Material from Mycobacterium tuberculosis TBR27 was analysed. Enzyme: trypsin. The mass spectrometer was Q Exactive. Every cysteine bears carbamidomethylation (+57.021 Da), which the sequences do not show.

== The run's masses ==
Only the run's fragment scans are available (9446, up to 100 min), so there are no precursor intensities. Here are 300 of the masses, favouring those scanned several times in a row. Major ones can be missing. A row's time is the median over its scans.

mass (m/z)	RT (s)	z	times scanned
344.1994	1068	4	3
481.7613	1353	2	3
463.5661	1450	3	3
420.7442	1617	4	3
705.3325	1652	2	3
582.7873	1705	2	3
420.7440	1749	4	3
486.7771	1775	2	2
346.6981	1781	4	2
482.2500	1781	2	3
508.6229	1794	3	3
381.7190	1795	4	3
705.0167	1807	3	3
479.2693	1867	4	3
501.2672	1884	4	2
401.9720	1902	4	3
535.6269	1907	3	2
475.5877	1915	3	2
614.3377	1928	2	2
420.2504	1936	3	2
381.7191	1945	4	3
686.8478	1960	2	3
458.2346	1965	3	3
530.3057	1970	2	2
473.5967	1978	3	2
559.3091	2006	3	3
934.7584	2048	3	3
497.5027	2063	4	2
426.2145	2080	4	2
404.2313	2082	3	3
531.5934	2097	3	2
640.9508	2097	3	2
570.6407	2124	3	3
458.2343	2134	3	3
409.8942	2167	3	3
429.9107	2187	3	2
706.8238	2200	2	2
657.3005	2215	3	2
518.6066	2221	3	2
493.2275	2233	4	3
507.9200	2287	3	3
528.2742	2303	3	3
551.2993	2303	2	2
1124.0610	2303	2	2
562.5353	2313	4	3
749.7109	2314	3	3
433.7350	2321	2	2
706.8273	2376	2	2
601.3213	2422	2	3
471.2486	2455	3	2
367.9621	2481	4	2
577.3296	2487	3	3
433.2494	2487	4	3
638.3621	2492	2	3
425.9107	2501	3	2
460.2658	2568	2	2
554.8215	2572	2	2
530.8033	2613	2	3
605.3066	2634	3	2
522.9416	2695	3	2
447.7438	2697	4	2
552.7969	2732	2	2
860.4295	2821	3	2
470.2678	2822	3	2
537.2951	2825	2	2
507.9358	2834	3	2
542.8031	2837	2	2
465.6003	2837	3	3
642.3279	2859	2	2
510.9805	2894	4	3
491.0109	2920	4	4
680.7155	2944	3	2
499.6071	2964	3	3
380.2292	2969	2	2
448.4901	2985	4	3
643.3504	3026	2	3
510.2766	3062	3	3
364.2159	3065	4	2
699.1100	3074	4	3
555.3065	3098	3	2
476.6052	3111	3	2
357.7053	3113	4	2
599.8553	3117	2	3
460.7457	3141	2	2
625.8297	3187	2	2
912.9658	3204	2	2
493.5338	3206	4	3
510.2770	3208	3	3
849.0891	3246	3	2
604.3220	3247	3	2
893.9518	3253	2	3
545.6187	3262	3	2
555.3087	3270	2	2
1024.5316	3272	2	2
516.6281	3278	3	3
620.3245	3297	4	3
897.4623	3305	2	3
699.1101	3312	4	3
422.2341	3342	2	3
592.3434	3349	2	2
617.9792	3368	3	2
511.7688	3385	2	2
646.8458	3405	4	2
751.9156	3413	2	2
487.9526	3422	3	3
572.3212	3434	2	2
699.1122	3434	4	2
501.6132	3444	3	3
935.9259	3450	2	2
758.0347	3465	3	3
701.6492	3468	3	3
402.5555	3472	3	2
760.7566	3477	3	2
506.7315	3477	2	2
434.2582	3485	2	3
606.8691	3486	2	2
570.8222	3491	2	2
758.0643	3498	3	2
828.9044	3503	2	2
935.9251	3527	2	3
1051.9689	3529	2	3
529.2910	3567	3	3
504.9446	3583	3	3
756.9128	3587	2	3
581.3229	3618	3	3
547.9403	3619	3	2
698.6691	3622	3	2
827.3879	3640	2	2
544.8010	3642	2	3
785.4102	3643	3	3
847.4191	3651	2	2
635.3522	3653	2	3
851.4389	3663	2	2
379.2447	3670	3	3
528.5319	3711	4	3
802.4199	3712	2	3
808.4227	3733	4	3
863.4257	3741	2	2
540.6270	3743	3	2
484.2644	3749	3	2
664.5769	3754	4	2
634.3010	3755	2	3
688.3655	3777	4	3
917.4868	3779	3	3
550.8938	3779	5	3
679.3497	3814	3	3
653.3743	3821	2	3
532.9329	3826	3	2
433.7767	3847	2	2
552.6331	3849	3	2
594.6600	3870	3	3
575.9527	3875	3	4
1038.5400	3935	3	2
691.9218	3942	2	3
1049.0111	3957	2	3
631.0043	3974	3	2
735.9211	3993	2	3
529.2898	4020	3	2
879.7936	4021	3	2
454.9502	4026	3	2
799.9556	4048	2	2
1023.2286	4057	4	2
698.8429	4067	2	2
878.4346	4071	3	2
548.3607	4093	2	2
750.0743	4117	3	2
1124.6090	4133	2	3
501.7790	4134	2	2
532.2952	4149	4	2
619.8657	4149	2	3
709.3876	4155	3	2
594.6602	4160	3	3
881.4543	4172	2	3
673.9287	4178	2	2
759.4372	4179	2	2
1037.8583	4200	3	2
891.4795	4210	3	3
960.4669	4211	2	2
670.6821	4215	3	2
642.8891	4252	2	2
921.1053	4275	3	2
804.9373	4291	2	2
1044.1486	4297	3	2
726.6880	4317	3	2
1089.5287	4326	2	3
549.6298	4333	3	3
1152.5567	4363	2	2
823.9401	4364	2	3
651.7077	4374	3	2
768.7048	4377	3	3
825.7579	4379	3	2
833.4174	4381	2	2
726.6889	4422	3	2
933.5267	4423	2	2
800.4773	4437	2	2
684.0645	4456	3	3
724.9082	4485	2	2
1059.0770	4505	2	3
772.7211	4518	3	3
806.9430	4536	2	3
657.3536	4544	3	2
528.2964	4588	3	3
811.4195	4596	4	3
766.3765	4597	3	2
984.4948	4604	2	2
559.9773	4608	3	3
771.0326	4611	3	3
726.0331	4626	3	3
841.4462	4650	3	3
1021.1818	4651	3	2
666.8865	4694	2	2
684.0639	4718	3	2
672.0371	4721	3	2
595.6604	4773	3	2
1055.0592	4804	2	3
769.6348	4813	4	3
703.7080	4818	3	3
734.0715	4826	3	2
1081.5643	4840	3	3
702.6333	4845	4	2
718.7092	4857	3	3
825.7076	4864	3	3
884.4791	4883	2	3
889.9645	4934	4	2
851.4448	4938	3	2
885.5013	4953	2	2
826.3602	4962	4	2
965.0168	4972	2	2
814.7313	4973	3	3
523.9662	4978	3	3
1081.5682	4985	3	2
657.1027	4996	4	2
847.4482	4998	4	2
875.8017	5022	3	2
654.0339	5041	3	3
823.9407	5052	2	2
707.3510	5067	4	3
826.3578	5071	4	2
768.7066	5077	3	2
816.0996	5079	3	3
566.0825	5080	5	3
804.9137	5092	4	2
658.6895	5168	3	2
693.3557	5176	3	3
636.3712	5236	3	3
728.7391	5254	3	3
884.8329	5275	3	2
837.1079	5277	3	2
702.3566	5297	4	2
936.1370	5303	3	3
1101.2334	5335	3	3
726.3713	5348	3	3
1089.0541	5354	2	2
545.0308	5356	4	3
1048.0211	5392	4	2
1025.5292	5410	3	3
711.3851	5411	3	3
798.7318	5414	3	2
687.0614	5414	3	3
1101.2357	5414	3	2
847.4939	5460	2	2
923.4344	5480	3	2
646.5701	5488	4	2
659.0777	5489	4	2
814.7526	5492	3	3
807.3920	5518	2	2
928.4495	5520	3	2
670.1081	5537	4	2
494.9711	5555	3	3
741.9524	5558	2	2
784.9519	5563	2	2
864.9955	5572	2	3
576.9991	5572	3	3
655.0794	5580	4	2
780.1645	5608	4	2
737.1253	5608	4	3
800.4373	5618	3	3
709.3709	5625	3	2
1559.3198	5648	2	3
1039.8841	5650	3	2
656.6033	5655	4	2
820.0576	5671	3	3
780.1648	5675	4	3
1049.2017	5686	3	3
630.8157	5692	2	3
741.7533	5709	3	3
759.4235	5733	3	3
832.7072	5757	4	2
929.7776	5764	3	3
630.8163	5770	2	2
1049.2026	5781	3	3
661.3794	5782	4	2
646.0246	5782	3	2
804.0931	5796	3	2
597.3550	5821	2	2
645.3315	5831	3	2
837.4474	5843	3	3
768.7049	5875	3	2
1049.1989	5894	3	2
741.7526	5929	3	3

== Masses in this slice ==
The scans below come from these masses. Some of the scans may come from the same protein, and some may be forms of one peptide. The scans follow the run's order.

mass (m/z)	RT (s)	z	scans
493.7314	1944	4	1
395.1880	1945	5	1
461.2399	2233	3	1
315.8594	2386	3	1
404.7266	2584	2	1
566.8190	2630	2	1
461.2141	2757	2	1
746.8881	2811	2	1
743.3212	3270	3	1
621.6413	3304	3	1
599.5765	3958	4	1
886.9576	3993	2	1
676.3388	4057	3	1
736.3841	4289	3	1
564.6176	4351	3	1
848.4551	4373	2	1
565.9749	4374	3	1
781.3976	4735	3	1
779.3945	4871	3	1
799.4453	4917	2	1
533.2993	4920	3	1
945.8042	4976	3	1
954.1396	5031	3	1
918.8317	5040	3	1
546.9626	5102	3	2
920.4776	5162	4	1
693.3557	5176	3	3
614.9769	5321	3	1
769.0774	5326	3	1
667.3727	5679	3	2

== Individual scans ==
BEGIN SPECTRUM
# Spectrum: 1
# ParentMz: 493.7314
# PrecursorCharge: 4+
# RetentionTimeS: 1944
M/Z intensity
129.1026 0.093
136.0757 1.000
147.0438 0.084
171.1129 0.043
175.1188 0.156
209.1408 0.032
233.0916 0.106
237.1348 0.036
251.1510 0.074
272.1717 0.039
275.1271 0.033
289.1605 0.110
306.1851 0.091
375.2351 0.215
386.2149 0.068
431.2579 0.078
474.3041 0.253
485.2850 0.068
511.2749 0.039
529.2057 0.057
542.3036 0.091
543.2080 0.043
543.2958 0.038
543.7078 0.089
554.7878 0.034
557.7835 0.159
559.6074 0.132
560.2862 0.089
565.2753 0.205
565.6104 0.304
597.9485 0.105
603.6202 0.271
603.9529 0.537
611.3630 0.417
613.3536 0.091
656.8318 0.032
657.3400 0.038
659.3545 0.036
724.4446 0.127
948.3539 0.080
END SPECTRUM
Ranking:
#1 YDEREGNSCHIHVSLR, near certain
Explained peaks:
mz,ion
136.0757,imm Y
603.9529,y_15+++ M+1
611.3630,y_5+
565.6104,y_14+++ M+1
603.6202,y_15+++
474.3041,y_4+
375.2351,y_3+
565.2753,y_14+++
175.1188,y_1+
724.4446,y_6+
306.1851,y_5++
431.2579,y_7++
251.1510,int HI
511.2749,y_8++
237.1348,int HV
554.7878,y_9++
209.1408,int HV-CO

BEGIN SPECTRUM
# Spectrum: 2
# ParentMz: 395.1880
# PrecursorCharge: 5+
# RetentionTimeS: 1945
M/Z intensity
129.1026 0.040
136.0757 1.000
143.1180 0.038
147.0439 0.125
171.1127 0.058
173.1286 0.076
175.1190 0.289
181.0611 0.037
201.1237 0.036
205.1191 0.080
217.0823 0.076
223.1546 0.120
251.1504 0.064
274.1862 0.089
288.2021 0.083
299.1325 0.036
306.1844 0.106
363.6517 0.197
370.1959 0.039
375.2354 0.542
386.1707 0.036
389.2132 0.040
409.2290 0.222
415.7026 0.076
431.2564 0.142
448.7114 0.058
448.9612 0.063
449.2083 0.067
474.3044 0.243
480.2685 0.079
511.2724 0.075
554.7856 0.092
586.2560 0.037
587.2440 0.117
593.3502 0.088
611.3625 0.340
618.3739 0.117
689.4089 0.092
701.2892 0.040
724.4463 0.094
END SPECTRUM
Same neutral mass as scan 1, in a different charge state and at about the same time. Recurring here: scan 1's y_3+, y_4+, y_5+, y_5++, y_6+, y_7++, y_8++ and y_9++.
Ranking:
#1 YDEREGNSCHIHVSLR, near certain
Explained peaks:
mz,ion
136.0757,imm Y
375.2354,y_3+
611.3625,y_5+
175.1190,y_1+
474.3044,y_4+
431.2564,y_7++
223.1546,int HI-CO
306.1844,y_5++
724.4463,y_6+
554.7856,y_9++
593.3502,y_5-H2O+
288.2021,y_2+
173.1286,int SL-CO
511.2724,y_8++
251.1504,int HI
370.1959,y_9+++
201.1237,int SL

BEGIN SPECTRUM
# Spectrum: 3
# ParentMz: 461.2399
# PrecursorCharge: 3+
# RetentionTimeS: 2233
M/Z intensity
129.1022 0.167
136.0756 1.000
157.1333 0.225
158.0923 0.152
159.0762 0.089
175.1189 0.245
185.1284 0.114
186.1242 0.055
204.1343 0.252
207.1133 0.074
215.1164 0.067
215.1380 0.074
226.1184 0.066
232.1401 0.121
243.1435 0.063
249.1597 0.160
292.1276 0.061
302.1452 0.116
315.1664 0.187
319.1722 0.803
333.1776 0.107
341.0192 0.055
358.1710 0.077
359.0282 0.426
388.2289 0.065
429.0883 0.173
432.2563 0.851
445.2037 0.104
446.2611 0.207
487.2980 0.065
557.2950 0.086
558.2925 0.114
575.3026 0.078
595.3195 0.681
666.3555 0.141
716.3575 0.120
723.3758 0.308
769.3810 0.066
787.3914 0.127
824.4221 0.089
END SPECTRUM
Ranking:
#1 NKDSITGAYLSGR, near certain
Explained peaks:
mz,ion
136.0756,imm Y
432.2563,y_4+
319.1722,y_3+
595.3195,y_5+
723.3758,y_7+
175.1189,y_1+
158.0923,y_1-NH3+
666.3555,y_6+
787.3914,b_8+
232.1401,y_2+
716.3575,b_7+
302.1452,y_3-NH3+
558.2925,b_5+
445.2037,b_4+
824.4221,y_8+
159.0762,int TG
358.1710,b_3+
215.1380,int IT
215.1164,y_2-NH3+
226.1184,b_2-NH3+
769.3810,b_8-H2O+
243.1435,b_2+
292.1276,int GAY

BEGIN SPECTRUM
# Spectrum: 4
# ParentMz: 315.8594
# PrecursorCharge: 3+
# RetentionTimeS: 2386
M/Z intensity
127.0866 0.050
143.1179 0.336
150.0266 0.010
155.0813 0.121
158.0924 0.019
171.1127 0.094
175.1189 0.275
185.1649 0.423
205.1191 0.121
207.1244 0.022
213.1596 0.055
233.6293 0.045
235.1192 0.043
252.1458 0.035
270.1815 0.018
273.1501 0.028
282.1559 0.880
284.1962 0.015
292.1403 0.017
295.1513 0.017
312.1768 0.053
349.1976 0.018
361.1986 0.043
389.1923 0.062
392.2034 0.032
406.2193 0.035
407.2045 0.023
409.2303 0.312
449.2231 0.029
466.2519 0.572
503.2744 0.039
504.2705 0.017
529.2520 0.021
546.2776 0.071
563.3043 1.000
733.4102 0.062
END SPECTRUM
Ranking:
#1 VLGLPGPHR, near certain
Explained peaks:
mz,ion
563.3043,y_5+
282.1559,y_5++
466.2519,y_4+
185.1649,a_2+
143.1179,int LG-CO
409.2303,y_3+
175.1189,y_1+
155.0813,int PG
205.1191,y_3++
171.1127,int LG
546.2776,y_5-NH3+
733.4102,y_7+
389.1923,int PGPH
213.1596,b_2+
312.1768,y_2+
127.0866,int PG-CO
233.6293,y_4++
235.1192,int PH
392.2034,y_3-NH3+
449.2231,y_4-NH3+
207.1244,int PH-CO
158.0924,y_1-NH3+
270.1815,b_3+
295.1513,y_2-NH3+
292.1403,int GPH
284.1962,int LGL

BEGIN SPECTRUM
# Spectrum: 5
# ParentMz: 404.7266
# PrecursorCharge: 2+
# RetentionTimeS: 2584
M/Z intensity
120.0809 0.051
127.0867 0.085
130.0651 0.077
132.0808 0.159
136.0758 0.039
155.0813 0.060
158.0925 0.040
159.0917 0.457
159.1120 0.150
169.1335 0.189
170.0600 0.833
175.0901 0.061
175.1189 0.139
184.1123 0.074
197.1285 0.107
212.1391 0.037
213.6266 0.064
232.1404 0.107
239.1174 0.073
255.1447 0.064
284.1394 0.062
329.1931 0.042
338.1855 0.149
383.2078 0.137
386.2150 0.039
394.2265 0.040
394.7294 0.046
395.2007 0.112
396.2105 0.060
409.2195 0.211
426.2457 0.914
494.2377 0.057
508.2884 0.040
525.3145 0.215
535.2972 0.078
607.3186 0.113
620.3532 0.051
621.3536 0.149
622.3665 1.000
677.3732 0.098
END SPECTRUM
Ranking:
#1 WPVPGPR, near certain
Explained peaks:
mz,ion
622.3665,y_6+
426.2457,y_4+
159.0917,imm W
525.3145,y_5+
409.2195,y_4-NH3+
169.1335,int PV-CO
175.1189,y_1+
383.2078,b_3+
197.1285,int PV
127.0867,int PG-CO
213.6266,y_4++
255.1447,y_2-NH3+
284.1394,b_2+
155.0813,int PG
396.2105,parent-NH3++
329.1931,y_3+
158.0925,y_1-NH3+
508.2884,y_5-NH3+

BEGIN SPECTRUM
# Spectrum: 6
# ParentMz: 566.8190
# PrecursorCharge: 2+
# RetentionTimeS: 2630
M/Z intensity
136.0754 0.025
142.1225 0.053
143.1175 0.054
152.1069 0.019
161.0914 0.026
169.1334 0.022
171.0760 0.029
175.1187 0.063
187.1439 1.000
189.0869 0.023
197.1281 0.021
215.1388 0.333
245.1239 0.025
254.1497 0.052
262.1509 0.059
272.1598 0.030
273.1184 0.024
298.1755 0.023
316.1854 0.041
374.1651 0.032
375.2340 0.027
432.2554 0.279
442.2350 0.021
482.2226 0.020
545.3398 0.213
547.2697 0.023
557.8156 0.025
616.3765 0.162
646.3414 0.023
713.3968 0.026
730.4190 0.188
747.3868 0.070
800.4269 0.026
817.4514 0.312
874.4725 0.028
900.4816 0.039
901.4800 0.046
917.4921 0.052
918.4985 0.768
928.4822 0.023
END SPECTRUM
Ranking:
#1 TLTSNALGLSR, near certain
Explained peaks:
mz,ion
187.1439,a_2+
918.4985,y_9+
215.1388,b_2+
817.4514,y_8+
432.2554,y_4+
545.3398,y_5+
730.4190,y_7+
616.3765,y_6+
175.1187,y_1+
262.1509,y_2+
901.4800,y_9-NH3+
316.1854,b_3+
900.4816,y_9-H2O+
374.1651,int TSNA
171.0760,int TS-H2O
375.2340,y_3+
800.4269,y_8-NH3+
713.3968,y_7-NH3+
161.0914,int TS-CO
245.1239,y_2-NH3+
557.8156,parent-H2O++
273.1184,int SNA
189.0869,int TS
298.1755,b_3-H2O+
197.1281,b_2-H2O+

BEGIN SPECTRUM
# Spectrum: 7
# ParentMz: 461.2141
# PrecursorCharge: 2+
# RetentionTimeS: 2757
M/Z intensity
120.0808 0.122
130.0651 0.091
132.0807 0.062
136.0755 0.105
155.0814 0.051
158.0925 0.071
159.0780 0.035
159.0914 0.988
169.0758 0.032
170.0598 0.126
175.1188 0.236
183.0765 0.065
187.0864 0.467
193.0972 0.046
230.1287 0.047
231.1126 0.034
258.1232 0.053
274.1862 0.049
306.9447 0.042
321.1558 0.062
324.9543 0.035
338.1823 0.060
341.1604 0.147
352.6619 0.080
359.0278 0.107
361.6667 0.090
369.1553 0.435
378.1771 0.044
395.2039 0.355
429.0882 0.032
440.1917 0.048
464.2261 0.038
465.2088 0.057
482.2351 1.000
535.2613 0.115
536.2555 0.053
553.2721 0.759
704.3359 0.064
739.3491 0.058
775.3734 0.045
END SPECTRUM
Ranking:
#1 (-17.03)-QAWASGYR, near certain
Explained peaks:
mz,ion
482.2351,y_4+
159.0914,imm W
553.2721,y_5+
369.1553,b_3+
395.2039,y_3+
175.1188,y_1+
341.1604,a_3+
535.2613,y_5-H2O+
136.0755,imm Y
361.6667,y_6-NH3++
158.0925,y_1-NH3+
183.0765,b_2+
321.1558,y_2-NH3+
338.1823,y_2+
739.3491,y_6+
465.2088,y_4-NH3+
258.1232,int AW
536.2555,y_5-H2O+ M+1
155.0814,a_2+
440.1917,b_4+
230.1287,int AW-CO
378.1771,y_3-NH3+
464.2261,y_4-H2O+
159.0780,int AS

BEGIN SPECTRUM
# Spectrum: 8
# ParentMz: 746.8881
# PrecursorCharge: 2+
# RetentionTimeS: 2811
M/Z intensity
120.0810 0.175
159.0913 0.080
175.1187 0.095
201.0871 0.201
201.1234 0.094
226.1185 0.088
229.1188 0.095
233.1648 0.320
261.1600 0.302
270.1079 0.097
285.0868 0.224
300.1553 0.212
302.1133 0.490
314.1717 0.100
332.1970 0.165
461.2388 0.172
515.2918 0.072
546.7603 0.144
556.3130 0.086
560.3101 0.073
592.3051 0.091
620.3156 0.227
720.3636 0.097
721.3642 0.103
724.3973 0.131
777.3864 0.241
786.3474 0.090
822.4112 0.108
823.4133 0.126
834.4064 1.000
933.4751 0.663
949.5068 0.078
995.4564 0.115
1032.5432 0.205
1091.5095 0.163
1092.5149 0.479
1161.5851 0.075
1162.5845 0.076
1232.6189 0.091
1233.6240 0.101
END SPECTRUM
Ranking:
#1 FLAEVVGGGASAATSR, near certain
Explained peaks:
mz,ion
834.4064,y_10+
933.4751,y_11+
233.1648,a_2+
261.1600,b_2+
777.3864,y_9+
300.1553,int AEV
1032.5432,y_12+
201.0871,int AE
120.0810,imm F
461.2388,b_4+
332.1970,b_3+
1233.6240,y_14+ M+1
314.1717,int LAE
720.3636,y_8+
229.1188,int EV
175.1187,y_1+
201.1234,int EV-CO
1232.6189,y_14+
592.3051,y_6+
1162.5845,y_13+ M+1
1161.5851,y_13+
560.3101,b_5+
Further peaks fit a co-eluting peptide: WDVPGDTTPGQYR, charge 2, m/z 746.35; its peaks: b_2+ 302.1133, y_5+ 620.3156, y_6+ 721.3642, y_7+ 822.4112, y_10+ 1091.5095

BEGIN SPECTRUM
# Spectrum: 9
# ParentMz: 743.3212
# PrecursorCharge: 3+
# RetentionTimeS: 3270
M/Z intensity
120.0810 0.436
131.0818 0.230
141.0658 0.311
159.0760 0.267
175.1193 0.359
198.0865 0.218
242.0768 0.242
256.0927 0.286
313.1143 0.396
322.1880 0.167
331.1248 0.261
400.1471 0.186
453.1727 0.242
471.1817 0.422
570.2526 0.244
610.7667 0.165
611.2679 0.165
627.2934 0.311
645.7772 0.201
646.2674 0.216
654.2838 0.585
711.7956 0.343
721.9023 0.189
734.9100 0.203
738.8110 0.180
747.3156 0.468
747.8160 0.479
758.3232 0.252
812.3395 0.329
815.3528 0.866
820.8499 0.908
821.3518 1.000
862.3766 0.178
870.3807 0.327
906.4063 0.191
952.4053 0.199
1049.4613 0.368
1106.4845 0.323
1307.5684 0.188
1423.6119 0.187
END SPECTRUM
Ranking:
#1 GTDGSAVFADSNGPHGMSSMFR, near certain
Explained peaks:
mz,ion
821.3518,y_15++ M+1
820.8499,y_15++
815.3528,y_7+
654.2838,y_12++
747.8160,y_14++ M+1
747.3156,y_14++
120.0810,imm F
471.1817,b_6-H2O+
313.1143,b_4-H2O+
1049.4613,y_9+
175.1193,y_1+
711.7956,y_13++
812.3395,y_15-NH3++
870.3807,y_16++
1106.4845,y_10+
141.0658,b_2-H2O+
627.2934,y_5+
256.0927,b_3-H2O+
159.0760,b_2+
331.1248,b_4+
758.3232,y_6+
570.2526,b_7-H2O+
453.1727,int SSMF
131.0818,a_2+
645.7772,y_12-NH3++
952.4053,y_8+
1307.5684,y_12+
400.1471,b_5-H2O+
738.8110,y_14-NH3++
322.1880,y_2+
610.7667,y_11++
611.2679,y_11++ M+1

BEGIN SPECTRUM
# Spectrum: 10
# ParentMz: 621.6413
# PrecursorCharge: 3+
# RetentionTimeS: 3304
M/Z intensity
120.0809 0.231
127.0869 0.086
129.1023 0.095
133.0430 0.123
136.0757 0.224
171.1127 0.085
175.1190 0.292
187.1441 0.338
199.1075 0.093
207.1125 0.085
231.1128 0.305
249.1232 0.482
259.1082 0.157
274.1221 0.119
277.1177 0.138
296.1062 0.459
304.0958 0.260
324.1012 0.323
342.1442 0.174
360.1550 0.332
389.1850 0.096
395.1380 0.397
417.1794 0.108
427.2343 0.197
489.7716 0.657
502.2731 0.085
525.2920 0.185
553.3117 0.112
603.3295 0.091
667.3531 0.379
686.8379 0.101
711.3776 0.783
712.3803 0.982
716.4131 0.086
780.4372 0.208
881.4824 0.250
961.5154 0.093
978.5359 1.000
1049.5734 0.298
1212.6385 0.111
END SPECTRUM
Ranking:
#1 EFTLCYAPTINSYKR, near certain
Explained peaks:
mz,ion
978.5359,y_8+
489.7716,y_8++
249.1232,a_2+
296.1062,int CY-CO
395.1380,int CYA
667.3531,y_5+
360.1550,b_3-H2O+
324.1012,int CY
1049.5734,y_9+
175.1190,y_1+
881.4824,y_7+
120.0809,imm F
136.0757,imm Y
780.4372,y_6+
525.2920,y_9++
259.1082,b_2-H2O+
277.1177,b_2+
133.0430,imm C(cam)
274.1221,int LC
553.3117,y_4+
1212.6385,y_10+
686.8379,y_11++
199.1075,int PT
961.5154,y_8-NH3+
171.1127,int PT-CO

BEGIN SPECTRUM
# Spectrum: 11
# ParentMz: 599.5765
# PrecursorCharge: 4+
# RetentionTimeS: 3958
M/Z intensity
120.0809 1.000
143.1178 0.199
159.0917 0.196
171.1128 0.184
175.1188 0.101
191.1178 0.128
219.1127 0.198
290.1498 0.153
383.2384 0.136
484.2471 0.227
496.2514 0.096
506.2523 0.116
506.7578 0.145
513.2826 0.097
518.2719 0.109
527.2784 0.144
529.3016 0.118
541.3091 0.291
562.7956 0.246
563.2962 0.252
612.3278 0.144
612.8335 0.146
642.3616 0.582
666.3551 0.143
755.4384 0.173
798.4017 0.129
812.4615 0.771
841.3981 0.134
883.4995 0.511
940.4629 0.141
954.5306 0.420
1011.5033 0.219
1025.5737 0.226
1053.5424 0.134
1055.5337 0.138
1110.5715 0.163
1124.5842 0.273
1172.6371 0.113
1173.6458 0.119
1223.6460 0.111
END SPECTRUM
Ranking:
#1 LGLVGHGFGGSAAVFAAAGLTGTHVK, very likely
Explained peaks:
mz,ion
120.0809,imm F
812.4615,y_8+
642.3616,y_6+
883.4995,y_9+
954.5306,y_10+
541.3091,y_5+
1124.5842,b_13+
563.2962,b_13++ M+1
562.7956,b_13++
1025.5737,y_11+
143.1178,a_2+
219.1127,int FA
171.1128,b_2+
755.4384,y_7+
290.1498,int FAA
612.8335,b_14++ M+1
527.2784,b_12++
612.3278,b_14++
383.2384,y_3+
1053.5424,b_12+
191.1178,int FA-CO
1173.6458,y_12+ M+1
1172.6371,y_12+
1223.6460,b_14+
518.2719,b_12-H2O++
513.2826,y_11++

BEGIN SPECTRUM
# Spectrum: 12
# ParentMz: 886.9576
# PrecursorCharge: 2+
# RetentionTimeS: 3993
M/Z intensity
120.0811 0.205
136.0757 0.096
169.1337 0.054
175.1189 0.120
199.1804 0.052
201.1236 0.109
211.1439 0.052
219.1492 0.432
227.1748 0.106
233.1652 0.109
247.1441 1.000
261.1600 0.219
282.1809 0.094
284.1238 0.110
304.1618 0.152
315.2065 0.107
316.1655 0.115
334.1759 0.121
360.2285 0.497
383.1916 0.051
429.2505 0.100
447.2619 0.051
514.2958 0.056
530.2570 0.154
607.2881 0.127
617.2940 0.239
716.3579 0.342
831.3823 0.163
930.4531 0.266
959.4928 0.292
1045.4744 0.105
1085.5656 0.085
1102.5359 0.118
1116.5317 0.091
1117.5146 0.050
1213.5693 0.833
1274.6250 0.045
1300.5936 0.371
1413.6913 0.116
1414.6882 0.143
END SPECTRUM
Ranking:
#1 VFLLSPADVDVSPEER, near certain
Explained peaks:
mz,ion
247.1441,b_2+
1213.5693,y_11+
360.2285,b_3+
219.1492,a_2+
1300.5936,y_12+
716.3579,y_6+
930.4531,y_8+
617.2940,y_5+
261.1600,int FL
120.0811,imm F
831.3823,y_7+
530.2570,y_4+
304.1618,y_2+
1414.6882,y_13+ M+1
607.2881,y_11++
175.1189,y_1+
1413.6913,y_13+
284.1238,int PAD
233.1652,int FL-CO
201.1236,int LS
227.1748,int LL
1045.4744,y_9+
199.1804,int LL-CO
383.1916,int PADV

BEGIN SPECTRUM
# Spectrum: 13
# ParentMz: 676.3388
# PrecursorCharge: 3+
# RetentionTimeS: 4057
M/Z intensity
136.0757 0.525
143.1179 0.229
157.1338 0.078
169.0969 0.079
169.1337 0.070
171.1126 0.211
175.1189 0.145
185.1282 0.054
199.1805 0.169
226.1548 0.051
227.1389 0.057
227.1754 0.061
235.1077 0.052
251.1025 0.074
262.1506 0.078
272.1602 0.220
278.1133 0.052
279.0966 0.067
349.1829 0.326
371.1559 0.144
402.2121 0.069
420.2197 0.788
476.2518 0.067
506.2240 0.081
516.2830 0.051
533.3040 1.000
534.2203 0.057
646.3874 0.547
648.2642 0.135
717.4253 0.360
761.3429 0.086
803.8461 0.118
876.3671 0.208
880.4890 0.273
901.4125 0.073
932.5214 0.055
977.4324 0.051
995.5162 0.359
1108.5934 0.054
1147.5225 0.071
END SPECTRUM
Ranking:
#1 GLTPASDYNIDYAILASSR, near certain
Explained peaks:
mz,ion
533.3040,y_5+
420.2197,y_4+
646.3874,y_6+
136.0757,imm Y
717.4253,y_7+
995.5162,y_9+
349.1829,y_3+
880.4890,y_8+
143.1179,a_2+
272.1602,b_3+
171.1126,b_2+
199.1805,int IL-CO
175.1189,y_1+
371.1559,int PASD
648.2642,int PASDYN
506.2240,int DYNI
169.0969,int PA
262.1506,y_2+
157.1338,int AI-CO
251.1025,int DY-CO
901.4125,b_9-H2O+
1147.5225,b_11+
402.2121,y_4-H2O+
279.0966,int DY
227.1754,int IL
534.2203,int PASDY
1108.5934,y_10+
185.1282,int AI
235.1077,int YA
278.1133,int YN

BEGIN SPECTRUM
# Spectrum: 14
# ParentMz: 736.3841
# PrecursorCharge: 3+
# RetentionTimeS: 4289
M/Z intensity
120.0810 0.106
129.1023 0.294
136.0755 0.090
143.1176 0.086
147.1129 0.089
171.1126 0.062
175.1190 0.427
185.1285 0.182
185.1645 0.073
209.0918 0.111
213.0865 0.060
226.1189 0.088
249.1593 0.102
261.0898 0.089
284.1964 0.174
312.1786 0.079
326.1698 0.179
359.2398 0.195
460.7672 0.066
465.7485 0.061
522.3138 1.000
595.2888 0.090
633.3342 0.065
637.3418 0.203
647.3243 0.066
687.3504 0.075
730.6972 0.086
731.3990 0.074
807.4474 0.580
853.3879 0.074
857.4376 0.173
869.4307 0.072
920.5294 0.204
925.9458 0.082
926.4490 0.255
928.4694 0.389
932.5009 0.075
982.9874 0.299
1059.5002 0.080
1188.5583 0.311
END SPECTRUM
Ranking:
#1 TIREEIDAMEVLGIDPIHR, near certain
Explained peaks:
mz,ion
522.3138,y_4+
807.4474,y_7+
175.1190,y_1+
928.4694,b_8+
1188.5583,b_10+
920.5294,y_8+
637.3418,y_5+
326.1698,int IDP
284.1964,int LGI
857.4376,b_7+
261.0898,int ME
143.1176,int LG-CO
312.1786,y_2+
460.7672,y_8++
171.1126,int LG
213.0865,int DP

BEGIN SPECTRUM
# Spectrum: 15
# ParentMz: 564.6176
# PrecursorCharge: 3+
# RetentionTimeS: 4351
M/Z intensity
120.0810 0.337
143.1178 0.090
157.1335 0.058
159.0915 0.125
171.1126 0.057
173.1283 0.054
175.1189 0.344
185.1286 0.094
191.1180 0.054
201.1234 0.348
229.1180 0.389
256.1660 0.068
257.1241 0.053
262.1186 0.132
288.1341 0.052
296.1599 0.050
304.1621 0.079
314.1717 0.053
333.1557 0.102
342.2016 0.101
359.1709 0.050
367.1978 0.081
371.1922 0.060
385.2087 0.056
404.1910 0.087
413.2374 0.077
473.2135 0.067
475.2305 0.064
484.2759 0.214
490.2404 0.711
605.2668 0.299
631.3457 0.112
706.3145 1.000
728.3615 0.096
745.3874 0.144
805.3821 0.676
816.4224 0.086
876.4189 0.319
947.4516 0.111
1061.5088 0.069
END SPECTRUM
Ranking:
#1 VELAAFNAAVTDWER, near certain
Explained peaks:
mz,ion
706.3145,y_5+
490.2404,y_3+
805.3821,y_6+
229.1180,b_2+
201.1234,a_2+
175.1189,y_1+
120.0810,imm F
876.4189,y_7+
605.2668,y_4+
484.2759,b_5+
745.3874,b_7+
262.1186,int FN
159.0915,imm W
631.3457,b_6+
947.4516,y_8+
333.1557,int AFN
342.2016,b_3+
728.3615,b_7-NH3+
185.1286,int LA
143.1178,int AV-CO
404.1910,int AAFN
816.4224,b_8+
304.1621,y_2+
413.2374,b_4+
1061.5088,y_9+
256.1660,int LAA
473.2135,y_3-NH3+
157.1335,int LA-CO
171.1126,int AV
385.2087,int ELAA
257.1241,int NAA
314.1717,int ELA
296.1599,int ELA-H2O

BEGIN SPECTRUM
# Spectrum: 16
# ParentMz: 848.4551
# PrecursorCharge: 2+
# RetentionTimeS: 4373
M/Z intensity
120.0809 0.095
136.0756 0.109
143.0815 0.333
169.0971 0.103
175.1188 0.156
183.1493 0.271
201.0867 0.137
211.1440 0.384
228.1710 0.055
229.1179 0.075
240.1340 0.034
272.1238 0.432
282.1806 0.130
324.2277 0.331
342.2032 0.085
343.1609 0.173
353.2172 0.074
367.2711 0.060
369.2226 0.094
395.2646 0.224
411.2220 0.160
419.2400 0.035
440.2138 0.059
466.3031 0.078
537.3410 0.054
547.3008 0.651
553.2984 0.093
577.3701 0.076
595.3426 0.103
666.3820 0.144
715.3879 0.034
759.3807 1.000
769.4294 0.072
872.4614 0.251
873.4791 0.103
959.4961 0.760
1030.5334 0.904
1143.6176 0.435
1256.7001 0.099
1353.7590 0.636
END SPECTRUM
Ranking:
#1 AAEAPLLASLPDGALMR, near certain
Explained peaks:
mz,ion
759.3807,y_7+
1030.5334,y_10+
959.4961,y_9+
547.3008,y_5+
1353.7590,y_13+
1143.6176,y_11+
272.1238,b_3+
211.1440,int PL
143.0815,b_2+
324.2277,int PLL
183.1493,int PL-CO
872.4614,y_8+
395.2646,int APLL
343.1609,b_4+
411.2220,int EAPL
175.1188,y_1+
666.3820,b_7+
201.0867,int AE
282.1806,int APL
169.0971,int AP
873.4791,y_8+ M+1
1256.7001,y_12+
553.2984,b_6+
440.2138,b_5+
419.2400,y_3+

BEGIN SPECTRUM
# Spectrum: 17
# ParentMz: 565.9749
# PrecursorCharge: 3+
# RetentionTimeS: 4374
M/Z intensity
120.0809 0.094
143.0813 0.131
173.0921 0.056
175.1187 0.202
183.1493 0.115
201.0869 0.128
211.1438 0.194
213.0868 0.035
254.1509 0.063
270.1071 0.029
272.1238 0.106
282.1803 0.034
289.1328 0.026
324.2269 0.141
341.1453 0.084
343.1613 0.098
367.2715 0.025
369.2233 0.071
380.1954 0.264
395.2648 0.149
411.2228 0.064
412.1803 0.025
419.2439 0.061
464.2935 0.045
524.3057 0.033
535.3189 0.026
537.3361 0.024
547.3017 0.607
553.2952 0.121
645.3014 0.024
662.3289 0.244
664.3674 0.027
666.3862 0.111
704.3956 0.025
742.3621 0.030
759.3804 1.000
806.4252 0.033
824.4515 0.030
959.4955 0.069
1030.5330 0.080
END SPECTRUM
The same neutral mass as scan 16, at another charge and at about the same time. Recurring here: scan 16's b_6+, b_7+, y_1+, y_3+, y_5+, y_7+, y_9+ and y_10+.
Ranking:
#1 AAEAPLLASLPDGALMR, near certain
Explained peaks:
mz,ion
759.3804,y_7+
547.3017,y_5+
380.1954,y_7++
662.3289,y_6+
175.1187,y_1+
211.1438,int PL
395.2648,int APLL
324.2269,int PLL
143.0813,b_2+
201.0869,int AE
553.2952,b_6+
183.1493,int PL-CO
666.3862,b_7+
272.1238,b_3+
343.1613,b_4+
341.1453,int PDGA
1030.5330,y_10+
959.4955,y_9+
411.2228,int EAPL
419.2439,y_3+
173.0921,int AE-CO
213.0868,int PD
282.1803,int APL
824.4515,b_9+
270.1071,int PDG
289.1328,y_2-NH3+
645.3014,y_6-NH3+

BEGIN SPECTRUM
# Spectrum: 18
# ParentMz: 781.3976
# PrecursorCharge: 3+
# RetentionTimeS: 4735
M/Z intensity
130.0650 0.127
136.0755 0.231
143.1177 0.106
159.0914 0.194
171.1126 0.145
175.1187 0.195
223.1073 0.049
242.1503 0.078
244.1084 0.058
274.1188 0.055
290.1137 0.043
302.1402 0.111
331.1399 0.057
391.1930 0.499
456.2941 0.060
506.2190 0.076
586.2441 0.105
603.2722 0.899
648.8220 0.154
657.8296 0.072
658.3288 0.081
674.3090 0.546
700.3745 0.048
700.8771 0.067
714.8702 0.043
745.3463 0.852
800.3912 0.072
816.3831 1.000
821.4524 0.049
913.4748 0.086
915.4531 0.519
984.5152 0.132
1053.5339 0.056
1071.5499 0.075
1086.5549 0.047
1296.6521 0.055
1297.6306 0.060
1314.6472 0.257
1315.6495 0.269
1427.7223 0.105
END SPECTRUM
Ranking:
#1 YSGLLEHLASWGIVAAAPDSER, near certain
Explained peaks:
mz,ion
816.3831,y_8+
603.2722,y_5+
745.3463,y_7+
674.3090,y_6+
915.4531,y_9+
391.1930,y_3+
1315.6495,b_12+ M+1
1314.6472,b_12+
136.0755,imm Y
175.1187,y_1+
159.0914,imm W
648.8220,b_12-H2O++
171.1126,int GL
984.5152,b_9+
302.1402,y_5++
143.1177,int GL-CO
1427.7223,b_13+
586.2441,y_5-NH3+
913.4748,b_8+
658.3288,b_12++ M+1
242.1503,int VAA
506.2190,y_4+
1071.5499,b_10+
657.8296,b_12++
800.3912,b_7+
244.1084,int WG
331.1399,int SWG
1053.5339,b_10-H2O+
274.1188,int SW
223.1073,a_2+
290.1137,b_3-H2O+

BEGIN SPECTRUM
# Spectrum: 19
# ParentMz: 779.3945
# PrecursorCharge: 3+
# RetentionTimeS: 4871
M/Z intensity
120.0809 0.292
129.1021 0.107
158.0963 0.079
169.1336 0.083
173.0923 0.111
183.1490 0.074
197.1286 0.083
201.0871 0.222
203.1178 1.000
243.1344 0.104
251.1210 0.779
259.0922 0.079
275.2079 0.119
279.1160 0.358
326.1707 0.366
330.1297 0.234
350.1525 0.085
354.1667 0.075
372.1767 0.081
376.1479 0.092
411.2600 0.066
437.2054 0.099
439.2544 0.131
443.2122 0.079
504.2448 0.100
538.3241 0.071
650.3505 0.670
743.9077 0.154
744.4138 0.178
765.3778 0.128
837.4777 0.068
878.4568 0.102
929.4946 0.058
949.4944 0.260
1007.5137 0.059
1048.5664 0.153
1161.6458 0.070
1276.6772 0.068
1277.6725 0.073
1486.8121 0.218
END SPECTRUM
Ranking:
#1 FMAEELEPLDLVALDPYDKK, near certain
Explained peaks:
mz,ion
251.1210,a_2+
650.3505,y_5+
326.1707,int PLD
279.1160,b_2+
120.0809,imm F
949.4944,y_8+
330.1297,int AEE
201.0871,int AE
1486.8121,y_13+
744.4138,y_13++ M+1
743.9077,y_13++
1048.5664,y_9+
439.2544,int PLDL
765.3778,y_6+
275.2079,y_2+
173.0923,int AE-CO
129.1021,y_1-H2O+
243.1344,int EL
878.4568,y_7+
504.2448,int PYDK
376.1479,int DPY
350.1525,b_3+
372.1767,int EEL
259.0922,int EE
443.2122,int AEEL
354.1667,int EEL-H2O
1277.6725,y_11+ M+1
538.3241,int PLDLV
1161.6458,y_10+
1276.6772,y_11+
929.4946,y_16++

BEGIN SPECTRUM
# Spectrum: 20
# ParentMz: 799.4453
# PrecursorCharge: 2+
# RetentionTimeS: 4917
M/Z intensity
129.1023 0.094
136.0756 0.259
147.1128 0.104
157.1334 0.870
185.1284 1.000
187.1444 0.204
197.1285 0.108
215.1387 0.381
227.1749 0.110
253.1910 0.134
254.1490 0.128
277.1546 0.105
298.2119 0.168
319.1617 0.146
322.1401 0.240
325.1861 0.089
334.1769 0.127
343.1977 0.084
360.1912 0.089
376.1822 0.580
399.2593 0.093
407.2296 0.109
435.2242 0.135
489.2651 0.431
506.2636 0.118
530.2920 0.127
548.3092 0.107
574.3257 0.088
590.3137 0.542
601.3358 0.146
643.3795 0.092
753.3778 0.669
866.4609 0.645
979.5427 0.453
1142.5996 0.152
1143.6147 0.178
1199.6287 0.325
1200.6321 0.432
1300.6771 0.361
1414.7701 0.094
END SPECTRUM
Ranking:
#1 ALLTGYLLYTLGGDK, near certain
Explained peaks:
mz,ion
185.1284,b_2+
157.1334,a_2+
753.3778,y_7+
866.4609,y_8+
376.1822,y_4+
590.3137,y_6+
979.5427,y_9+
1200.6321,y_11+ M+1
489.2651,y_5+
215.1387,int LT
1300.6771,y_12+
1199.6287,y_11+
136.0756,imm Y
322.1401,int TGY
187.1444,int LT-CO
1143.6147,y_10+ M+1
298.2119,b_3+
1142.5996,y_10+
319.1617,y_3+
601.3358,b_6-H2O+
435.2242,int LTGY
334.1769,int GYL
227.1749,int LL
197.1285,int LT-H2O
277.1546,int YL
147.1128,y_1+
129.1023,y_1-H2O+
399.2593,b_4+

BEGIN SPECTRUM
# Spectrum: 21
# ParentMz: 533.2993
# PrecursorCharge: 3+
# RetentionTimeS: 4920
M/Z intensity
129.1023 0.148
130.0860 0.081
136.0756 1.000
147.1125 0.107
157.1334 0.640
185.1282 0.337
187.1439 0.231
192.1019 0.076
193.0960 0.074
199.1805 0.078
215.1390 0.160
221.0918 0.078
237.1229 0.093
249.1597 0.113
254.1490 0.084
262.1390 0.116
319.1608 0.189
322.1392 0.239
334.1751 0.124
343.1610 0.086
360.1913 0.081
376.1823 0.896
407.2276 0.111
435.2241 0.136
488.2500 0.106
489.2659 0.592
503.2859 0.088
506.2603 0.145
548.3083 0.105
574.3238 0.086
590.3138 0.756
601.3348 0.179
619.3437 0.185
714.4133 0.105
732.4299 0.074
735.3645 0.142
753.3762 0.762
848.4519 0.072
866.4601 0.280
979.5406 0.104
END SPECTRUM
The same neutral mass as scan 20, in a different charge state and at about the same time. Recurring here: scan 20's y_1+, y_3+, y_4+, y_5+, y_6+, y_7+, y_8+ and y_9+.
Ranking:
#1 ALLTGYLLYTLGGDK, near certain
Explained peaks:
mz,ion
136.0756,imm Y
376.1823,y_4+
753.3762,y_7+
590.3138,y_6+
157.1334,a_2+
489.2659,y_5+
185.1282,b_2+
866.4601,y_8+
322.1392,int TGY
187.1439,int LT-CO
319.1608,y_3+
619.3437,b_6+
601.3348,b_6-H2O+
215.1390,int LT
129.1023,y_1-H2O+
735.3645,y_7-H2O+
435.2241,int LTGY
334.1751,int GYL
262.1390,y_2+
147.1125,y_1+
714.4133,b_7-H2O+
979.5406,y_9+
343.1610,int LGGD
130.0860,y_1-NH3+
221.0918,int GY
732.4299,b_7+
193.0960,int GY-CO
848.4519,y_8-H2O+

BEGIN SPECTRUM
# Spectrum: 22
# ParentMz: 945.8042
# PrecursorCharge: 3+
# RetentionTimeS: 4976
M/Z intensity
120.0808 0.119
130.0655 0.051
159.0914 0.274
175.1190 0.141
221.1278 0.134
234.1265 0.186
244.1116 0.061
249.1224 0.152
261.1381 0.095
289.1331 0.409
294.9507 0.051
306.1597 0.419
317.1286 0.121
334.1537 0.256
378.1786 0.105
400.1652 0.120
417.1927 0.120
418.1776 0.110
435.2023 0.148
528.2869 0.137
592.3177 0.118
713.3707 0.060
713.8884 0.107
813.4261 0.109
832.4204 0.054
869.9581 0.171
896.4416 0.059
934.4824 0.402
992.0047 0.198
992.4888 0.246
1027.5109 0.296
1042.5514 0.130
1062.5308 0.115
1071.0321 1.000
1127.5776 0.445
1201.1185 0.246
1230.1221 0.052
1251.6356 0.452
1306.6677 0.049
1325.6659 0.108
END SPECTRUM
Ranking:
#1 WFTFLSADELAELEQATAQRPQQR, near certain
Explained peaks:
mz,ion
1071.0321,y_19++
1251.6356,y_22++
1127.5776,y_20++
306.1597,a_2+
934.4824,y_16++
1027.5109,y_18++
159.0914,imm W
334.1537,b_2+
1201.1185,y_21++
992.0047,y_17++
869.9581,y_15++
249.1224,int FT
435.2023,b_3+
175.1190,y_1+
528.2869,y_4+
221.1278,int FT-CO
417.1927,b_3-H2O+
120.0808,imm F
592.3177,y_10++
1062.5308,y_19-NH3++
813.4261,y_14++
713.3707,y_12++

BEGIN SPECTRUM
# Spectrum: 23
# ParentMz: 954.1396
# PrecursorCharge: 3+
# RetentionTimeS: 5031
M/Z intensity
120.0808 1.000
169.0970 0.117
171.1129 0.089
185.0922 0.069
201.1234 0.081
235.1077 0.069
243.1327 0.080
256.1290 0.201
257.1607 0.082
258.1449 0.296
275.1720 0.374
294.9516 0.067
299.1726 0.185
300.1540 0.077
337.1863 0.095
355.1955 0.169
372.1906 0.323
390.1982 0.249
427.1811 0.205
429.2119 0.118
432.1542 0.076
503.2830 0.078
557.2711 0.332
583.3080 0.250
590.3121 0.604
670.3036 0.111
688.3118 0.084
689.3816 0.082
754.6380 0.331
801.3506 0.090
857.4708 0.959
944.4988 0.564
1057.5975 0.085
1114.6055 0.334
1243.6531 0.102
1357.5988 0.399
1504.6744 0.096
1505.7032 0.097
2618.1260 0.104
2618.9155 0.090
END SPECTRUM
Ranking:
#1 (-17.03)-QFLGQMDKPDVDFIEGLSPAVSIDQK, near certain
Explained peaks:
mz,ion
120.0808,imm F
857.4708,y_8+
590.3121,y_5+
944.4988,y_9+
1357.5988,b_12+
275.1720,y_2+
1114.6055,y_11+
557.2711,b_5+
372.1906,b_3+
258.1449,y_2-NH3+
583.3080,int PAVSID
390.1982,y_3+
427.1811,int PDVD
256.1290,int SPA
299.1726,int LGQ
355.1955,int GLSP
429.2119,b_4+
169.0970,int PA
670.3036,b_6-H2O+
1243.6531,y_12+
1504.6744,b_13+
171.1129,int LG
1057.5975,y_10+
688.3118,b_6+
257.1607,y_2-H2O+
689.3816,y_6+
201.1234,int LS
243.1327,int IE
503.2830,y_4+
300.1540,int IEG
432.1542,int GQMD
185.0922,int SP

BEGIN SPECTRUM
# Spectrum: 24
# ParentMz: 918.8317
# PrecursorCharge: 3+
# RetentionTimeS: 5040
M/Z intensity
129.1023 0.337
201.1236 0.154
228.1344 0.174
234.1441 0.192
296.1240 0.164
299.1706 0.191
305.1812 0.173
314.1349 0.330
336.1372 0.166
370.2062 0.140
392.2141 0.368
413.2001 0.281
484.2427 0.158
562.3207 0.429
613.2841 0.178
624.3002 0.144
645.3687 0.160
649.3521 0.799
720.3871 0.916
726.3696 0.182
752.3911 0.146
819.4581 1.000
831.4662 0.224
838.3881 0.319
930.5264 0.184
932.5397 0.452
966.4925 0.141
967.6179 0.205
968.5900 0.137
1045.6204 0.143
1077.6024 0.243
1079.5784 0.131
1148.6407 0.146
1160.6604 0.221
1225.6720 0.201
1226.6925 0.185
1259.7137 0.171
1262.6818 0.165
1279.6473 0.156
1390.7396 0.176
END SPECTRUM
Ranking:
#1 ETTVAELKPGSPDGIVDLLVASGLSASK, very likely
Explained peaks:
mz,ion
819.4581,y_9+
720.3871,y_8+
649.3521,y_7+
932.5397,y_10+
562.3207,y_6+
392.2141,y_4+
129.1023,y_1-H2O+
314.1349,b_3-H2O+
413.2001,b_4-H2O+
1160.6604,y_12+
1225.6720,b_25++
234.1441,y_2+
726.3696,b_7-H2O+
613.2841,b_6-H2O+
305.1812,y_3+
1259.7137,y_13+
1262.6818,y_26++
484.2427,b_5-H2O+
201.1236,int TV
1045.6204,y_11+
370.2062,int KPGS

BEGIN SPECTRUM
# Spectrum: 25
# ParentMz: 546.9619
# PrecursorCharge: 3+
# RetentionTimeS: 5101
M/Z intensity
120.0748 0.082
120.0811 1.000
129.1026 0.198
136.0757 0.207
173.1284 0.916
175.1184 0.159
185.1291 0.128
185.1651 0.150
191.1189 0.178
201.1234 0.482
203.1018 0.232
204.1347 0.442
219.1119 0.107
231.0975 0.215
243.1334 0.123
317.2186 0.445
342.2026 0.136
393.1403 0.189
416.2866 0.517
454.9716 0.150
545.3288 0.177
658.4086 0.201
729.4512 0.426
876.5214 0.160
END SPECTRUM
Ranking:
#1 TVYDNVAFALEVIGK, near certain
Explained peaks:
mz,ion
120.0811,imm F
173.1284,a_2+
416.2866,y_4+
201.1234,b_2+
317.2186,y_3+
204.1347,y_2+
729.4512,y_7+
136.0757,imm Y
658.4086,y_6+
129.1026,y_1-H2O+
393.1403,int YDN
191.1189,int AF-CO
545.3288,y_5+
876.5214,y_8+
342.2026,int LEV
185.1291,int AL
243.1334,int LE
219.1119,int AF

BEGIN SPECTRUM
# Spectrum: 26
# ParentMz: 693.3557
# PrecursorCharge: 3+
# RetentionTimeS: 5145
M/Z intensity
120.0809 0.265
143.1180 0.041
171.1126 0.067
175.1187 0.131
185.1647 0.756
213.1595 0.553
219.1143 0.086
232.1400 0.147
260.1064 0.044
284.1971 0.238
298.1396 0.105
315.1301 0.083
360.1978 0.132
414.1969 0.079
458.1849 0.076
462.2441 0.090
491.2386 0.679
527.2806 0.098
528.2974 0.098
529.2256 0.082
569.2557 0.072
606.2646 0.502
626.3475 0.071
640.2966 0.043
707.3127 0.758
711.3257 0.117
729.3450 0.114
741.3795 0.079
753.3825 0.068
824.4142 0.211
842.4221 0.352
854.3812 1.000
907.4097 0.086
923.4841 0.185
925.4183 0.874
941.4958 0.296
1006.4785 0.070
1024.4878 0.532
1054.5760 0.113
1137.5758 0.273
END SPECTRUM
Ranking:
#1 LVAAGDVDTVIVAFTDMQGR, near certain
Explained peaks:
mz,ion
854.3812,y_7+
925.4183,y_8+
707.3127,y_6+
185.1647,a_2+
491.2386,y_4+
213.1595,b_2+
1024.4878,y_9+
606.2646,y_5+
842.4221,b_9+
941.4958,b_10+
1137.5758,y_10+
120.0809,imm F
284.1971,b_3+
824.4142,b_9-H2O+
923.4841,b_10-H2O+
232.1400,y_2+
360.1978,y_3+
175.1187,y_1+
1054.5760,b_11+
527.2806,b_6+
219.1143,int AF
907.4097,y_8-H2O+
315.1301,int AAGD
741.3795,b_8+
626.3475,b_7+
1006.4785,y_9-H2O+
171.1126,int VA
260.1064,int MQ
143.1180,int VA-CO

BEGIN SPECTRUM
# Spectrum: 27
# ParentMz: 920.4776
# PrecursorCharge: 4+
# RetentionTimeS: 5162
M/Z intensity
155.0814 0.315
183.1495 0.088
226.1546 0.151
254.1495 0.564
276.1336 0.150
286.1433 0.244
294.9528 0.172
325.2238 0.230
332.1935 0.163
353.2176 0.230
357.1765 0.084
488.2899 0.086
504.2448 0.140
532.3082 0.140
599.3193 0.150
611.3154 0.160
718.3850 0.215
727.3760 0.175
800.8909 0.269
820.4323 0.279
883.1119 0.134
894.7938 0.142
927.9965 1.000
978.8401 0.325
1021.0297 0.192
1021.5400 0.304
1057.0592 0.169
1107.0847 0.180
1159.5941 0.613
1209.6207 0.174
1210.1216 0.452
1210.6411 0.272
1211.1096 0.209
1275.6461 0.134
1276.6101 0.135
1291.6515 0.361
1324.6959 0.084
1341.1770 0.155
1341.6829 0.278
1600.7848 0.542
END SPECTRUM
Ranking:
#1 GDLAFAGLPGVVYTPEAGLHLPGVAFGHDWLTGTSR, very likely
Explained peaks:
mz,ion
1159.5941,y_22++
254.1495,int PGV
1600.7848,y_15+
1210.1216,y_23++
1291.6515,y_24++
978.8401,y_28+++
820.4323,y_7+
1341.6829,y_25++ M+1
1210.6411,y_23++ M+1
800.8909,y_15++
286.1433,b_3+
353.2176,int PGVV
727.3760,b_8-H2O+
332.1935,int LAF
1341.1770,y_25++
276.1336,int FAG
504.2448,b_5+
1276.6101,y_11+
1275.6461,b_26++
357.1765,b_4+

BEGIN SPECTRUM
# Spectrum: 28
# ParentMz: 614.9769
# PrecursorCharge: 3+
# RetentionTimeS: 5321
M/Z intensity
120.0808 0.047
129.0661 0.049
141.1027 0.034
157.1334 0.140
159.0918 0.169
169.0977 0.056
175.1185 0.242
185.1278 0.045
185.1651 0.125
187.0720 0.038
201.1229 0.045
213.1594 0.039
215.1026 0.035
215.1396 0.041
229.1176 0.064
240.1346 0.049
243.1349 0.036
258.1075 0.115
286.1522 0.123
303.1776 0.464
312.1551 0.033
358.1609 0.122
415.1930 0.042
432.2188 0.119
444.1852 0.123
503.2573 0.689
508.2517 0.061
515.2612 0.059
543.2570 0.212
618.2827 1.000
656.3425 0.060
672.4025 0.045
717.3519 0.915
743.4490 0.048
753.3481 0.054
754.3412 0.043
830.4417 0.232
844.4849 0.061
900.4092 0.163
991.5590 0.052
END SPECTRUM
Ranking:
#1 AGEWVLEDLLVDAEQR, near certain
Explained peaks:
mz,ion
618.2827,y_5+
717.3519,y_6+
503.2573,y_4+
303.1776,y_2+
175.1185,y_1+
830.4417,y_7+
543.2570,b_5+
159.0918,imm W
900.4092,b_8+
185.1651,int VL-CO
286.1522,y_2-NH3+
444.1852,b_4+
358.1609,int LED
432.2188,y_3+
258.1075,b_3+
229.1176,int DL
656.3425,b_6+
515.2612,a_5+
129.0661,b_2+
201.1229,int DL-CO
415.1930,y_3-NH3+
215.1396,int LE-CO
213.1594,int VL
187.0720,int GE
243.1349,int LE
215.1026,int VD

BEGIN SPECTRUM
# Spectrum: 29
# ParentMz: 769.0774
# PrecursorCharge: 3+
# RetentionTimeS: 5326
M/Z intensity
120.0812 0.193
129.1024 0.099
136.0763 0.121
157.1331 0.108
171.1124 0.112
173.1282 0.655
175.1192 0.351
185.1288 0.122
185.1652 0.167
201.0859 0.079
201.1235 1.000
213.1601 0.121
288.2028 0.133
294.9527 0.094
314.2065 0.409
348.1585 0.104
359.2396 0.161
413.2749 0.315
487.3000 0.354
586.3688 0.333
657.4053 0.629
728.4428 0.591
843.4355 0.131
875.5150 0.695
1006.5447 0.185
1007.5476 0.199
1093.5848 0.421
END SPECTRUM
Ranking:
#1 TVIVVDDGLATGASMFAAVQALR, near certain
Explained peaks:
mz,ion
201.1235,b_2+
875.5150,y_8+
173.1282,a_2+
657.4053,y_6+
728.4428,y_7+
1093.5848,y_10+
314.2065,b_3+
487.3000,y_4+
175.1192,y_1+
586.3688,y_5+
413.2749,b_4+
1007.5476,y_9+ M+1
120.0812,imm F
1006.5447,y_9+
185.1652,int VI-CO
359.2396,y_3+
288.2028,y_2+
185.1288,int LA
213.1601,int VI
171.1124,int GL
157.1331,int LA-CO

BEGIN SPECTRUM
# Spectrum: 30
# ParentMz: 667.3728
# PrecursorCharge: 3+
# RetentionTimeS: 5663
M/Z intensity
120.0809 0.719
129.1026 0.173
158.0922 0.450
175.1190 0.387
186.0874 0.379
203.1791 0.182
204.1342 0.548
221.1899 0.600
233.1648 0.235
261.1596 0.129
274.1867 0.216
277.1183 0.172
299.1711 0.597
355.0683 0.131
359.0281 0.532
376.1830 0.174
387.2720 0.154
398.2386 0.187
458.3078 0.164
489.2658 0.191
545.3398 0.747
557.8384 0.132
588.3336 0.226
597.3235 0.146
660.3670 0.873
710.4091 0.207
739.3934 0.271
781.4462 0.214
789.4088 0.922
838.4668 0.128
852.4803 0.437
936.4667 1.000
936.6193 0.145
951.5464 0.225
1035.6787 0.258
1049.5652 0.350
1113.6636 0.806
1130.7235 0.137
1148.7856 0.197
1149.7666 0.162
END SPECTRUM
Ranking:
#1 LPVTLADAAVLFEDSALVR, near certain
Explained peaks:
mz,ion
789.4088,y_7+
660.3670,y_6+
545.3398,y_5+
120.0809,imm F
158.0922,y_1-NH3+
852.4803,b_9+
175.1190,y_1+
1049.5652,y_9+
233.1648,int LF-CO
951.5464,b_10+
274.1867,y_2+
781.4462,b_8+
710.4091,b_7+
489.2658,int VLFE
277.1183,int FE
458.3078,y_4+
387.2720,y_3+
597.3235,y_17+++
261.1596,int LF

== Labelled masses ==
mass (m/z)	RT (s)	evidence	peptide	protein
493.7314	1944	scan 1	YDEREGNSCHIHVSLR	glnA4
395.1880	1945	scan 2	YDEREGNSCHIHVSLR	glnA4
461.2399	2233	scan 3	NKDSITGAYLSGR	uvrA
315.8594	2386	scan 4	VLGLPGPHR	Alpha/beta hydrolase (A0A045IU89)
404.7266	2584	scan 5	WPVPGPR	nnr
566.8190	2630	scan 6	TLTSNALGLSR	Alpha/beta hydrolase (A0A045IU89)
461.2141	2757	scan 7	(-17.03)-QAWASGYR	glnA4
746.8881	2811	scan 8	FLAEVVGGGASAATSR	uvrA
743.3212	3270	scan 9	GTDGSAVFADSNGPHGMSSMFR	glnA4
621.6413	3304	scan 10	EFTLCYAPTINSYKR	glnA4
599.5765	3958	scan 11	LGLVGHGFGGSAAVFAAAGLTGTHVK	Alpha/beta hydrolase (A0A045IU89)
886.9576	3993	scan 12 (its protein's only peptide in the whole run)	VFLLSPADVDVSPEER	sepF (rests on one peptide)
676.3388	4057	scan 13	GLTPASDYNIDYAILASSR	glnA4
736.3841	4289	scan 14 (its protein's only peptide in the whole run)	TIREEIDAMEVLGIDPIHR	Integral membrane protein YrbE2a (A0A0U0QLF8) (rests on one peptide)
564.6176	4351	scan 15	VELAAFNAAVTDWER	glnA4
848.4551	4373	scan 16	AAEAPLLASLPDGALMR	nnr
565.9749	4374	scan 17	AAEAPLLASLPDGALMR	nnr
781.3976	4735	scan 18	YSGLLEHLASWGIVAAAPDSER	Alpha/beta hydrolase (A0A045IU89)
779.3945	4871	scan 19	FMAEELEPLDLVALDPYDKK	Acyl-CoA dehydrogenase FadE1 (A0A654T536)
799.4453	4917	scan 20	ALLTGYLLYTLGGDK	Alpha/beta hydrolase (A0A045IU89)
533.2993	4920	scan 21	ALLTGYLLYTLGGDK	Alpha/beta hydrolase (A0A045IU89)
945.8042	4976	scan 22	WFTFLSADELAELEQATAQRPQQR	tyrS
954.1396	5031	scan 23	(-17.03)-QFLGQMDKPDVDFIEGLSPAVSIDQK	uvrA
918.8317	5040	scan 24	ETTVAELKPGSPDGIVDLLVASGLSASK	tyrS
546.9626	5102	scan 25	TVYDNVAFALEVIGK	ftsE
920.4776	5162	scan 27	GDLAFAGLPGVVYTPEAGLHLPGVAFGHDWLTGTSR	Alpha/beta hydrolase (A0A045IU89)
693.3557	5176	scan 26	LVAAGDVDTVIVAFTDMQGR	glnA4
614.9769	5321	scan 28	AGEWVLEDLLVDAEQR	pafA
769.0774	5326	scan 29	TVIVVDDGLATGASMFAAVQALR	Rv2030c
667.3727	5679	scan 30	LPVTLADAAVLFEDSALVR	glnA4

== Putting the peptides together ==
- Scans 1, 2, 7, 9, 10, 13, 15, 26 and 30: 8 peptides of Glutamine synthetase (glnA4, A0A045IFV7). These scans cover residues 17-36, 159-185, 256-293, 305-319, 401-419 and 436-450 of its 457 residues.
- Scans 3, 8 and 23: 3 peptides of UvrABC system protein A (uvrA, P9WQK7). These scans cover residues 64-89, 597-609 and 948-963 of its 972 residues.
- Scans 4, 6, 11, 18, 20, 21 and 27: 6 peptides of Alpha/beta hydrolase (A4S10_03592, A0A045IU89). These scans cover residues 22-79, 116-141, 177-187, 214-222 and 230-244 of its 280 residues.
- Scans 5, 16 and 17: 2 peptides of Bifunctional NAD(P)H-hydrate repair enzyme Nnr (nnr, P9WF11). These scans cover residues 12-28 and 218-224 of its 473 residues.
- Scans 22 and 24: 2 peptides of Tyrosine--tRNA ligase (tyrS, P9WFT1). These scans cover residues 271-294 and 344-371 of its 424 residues.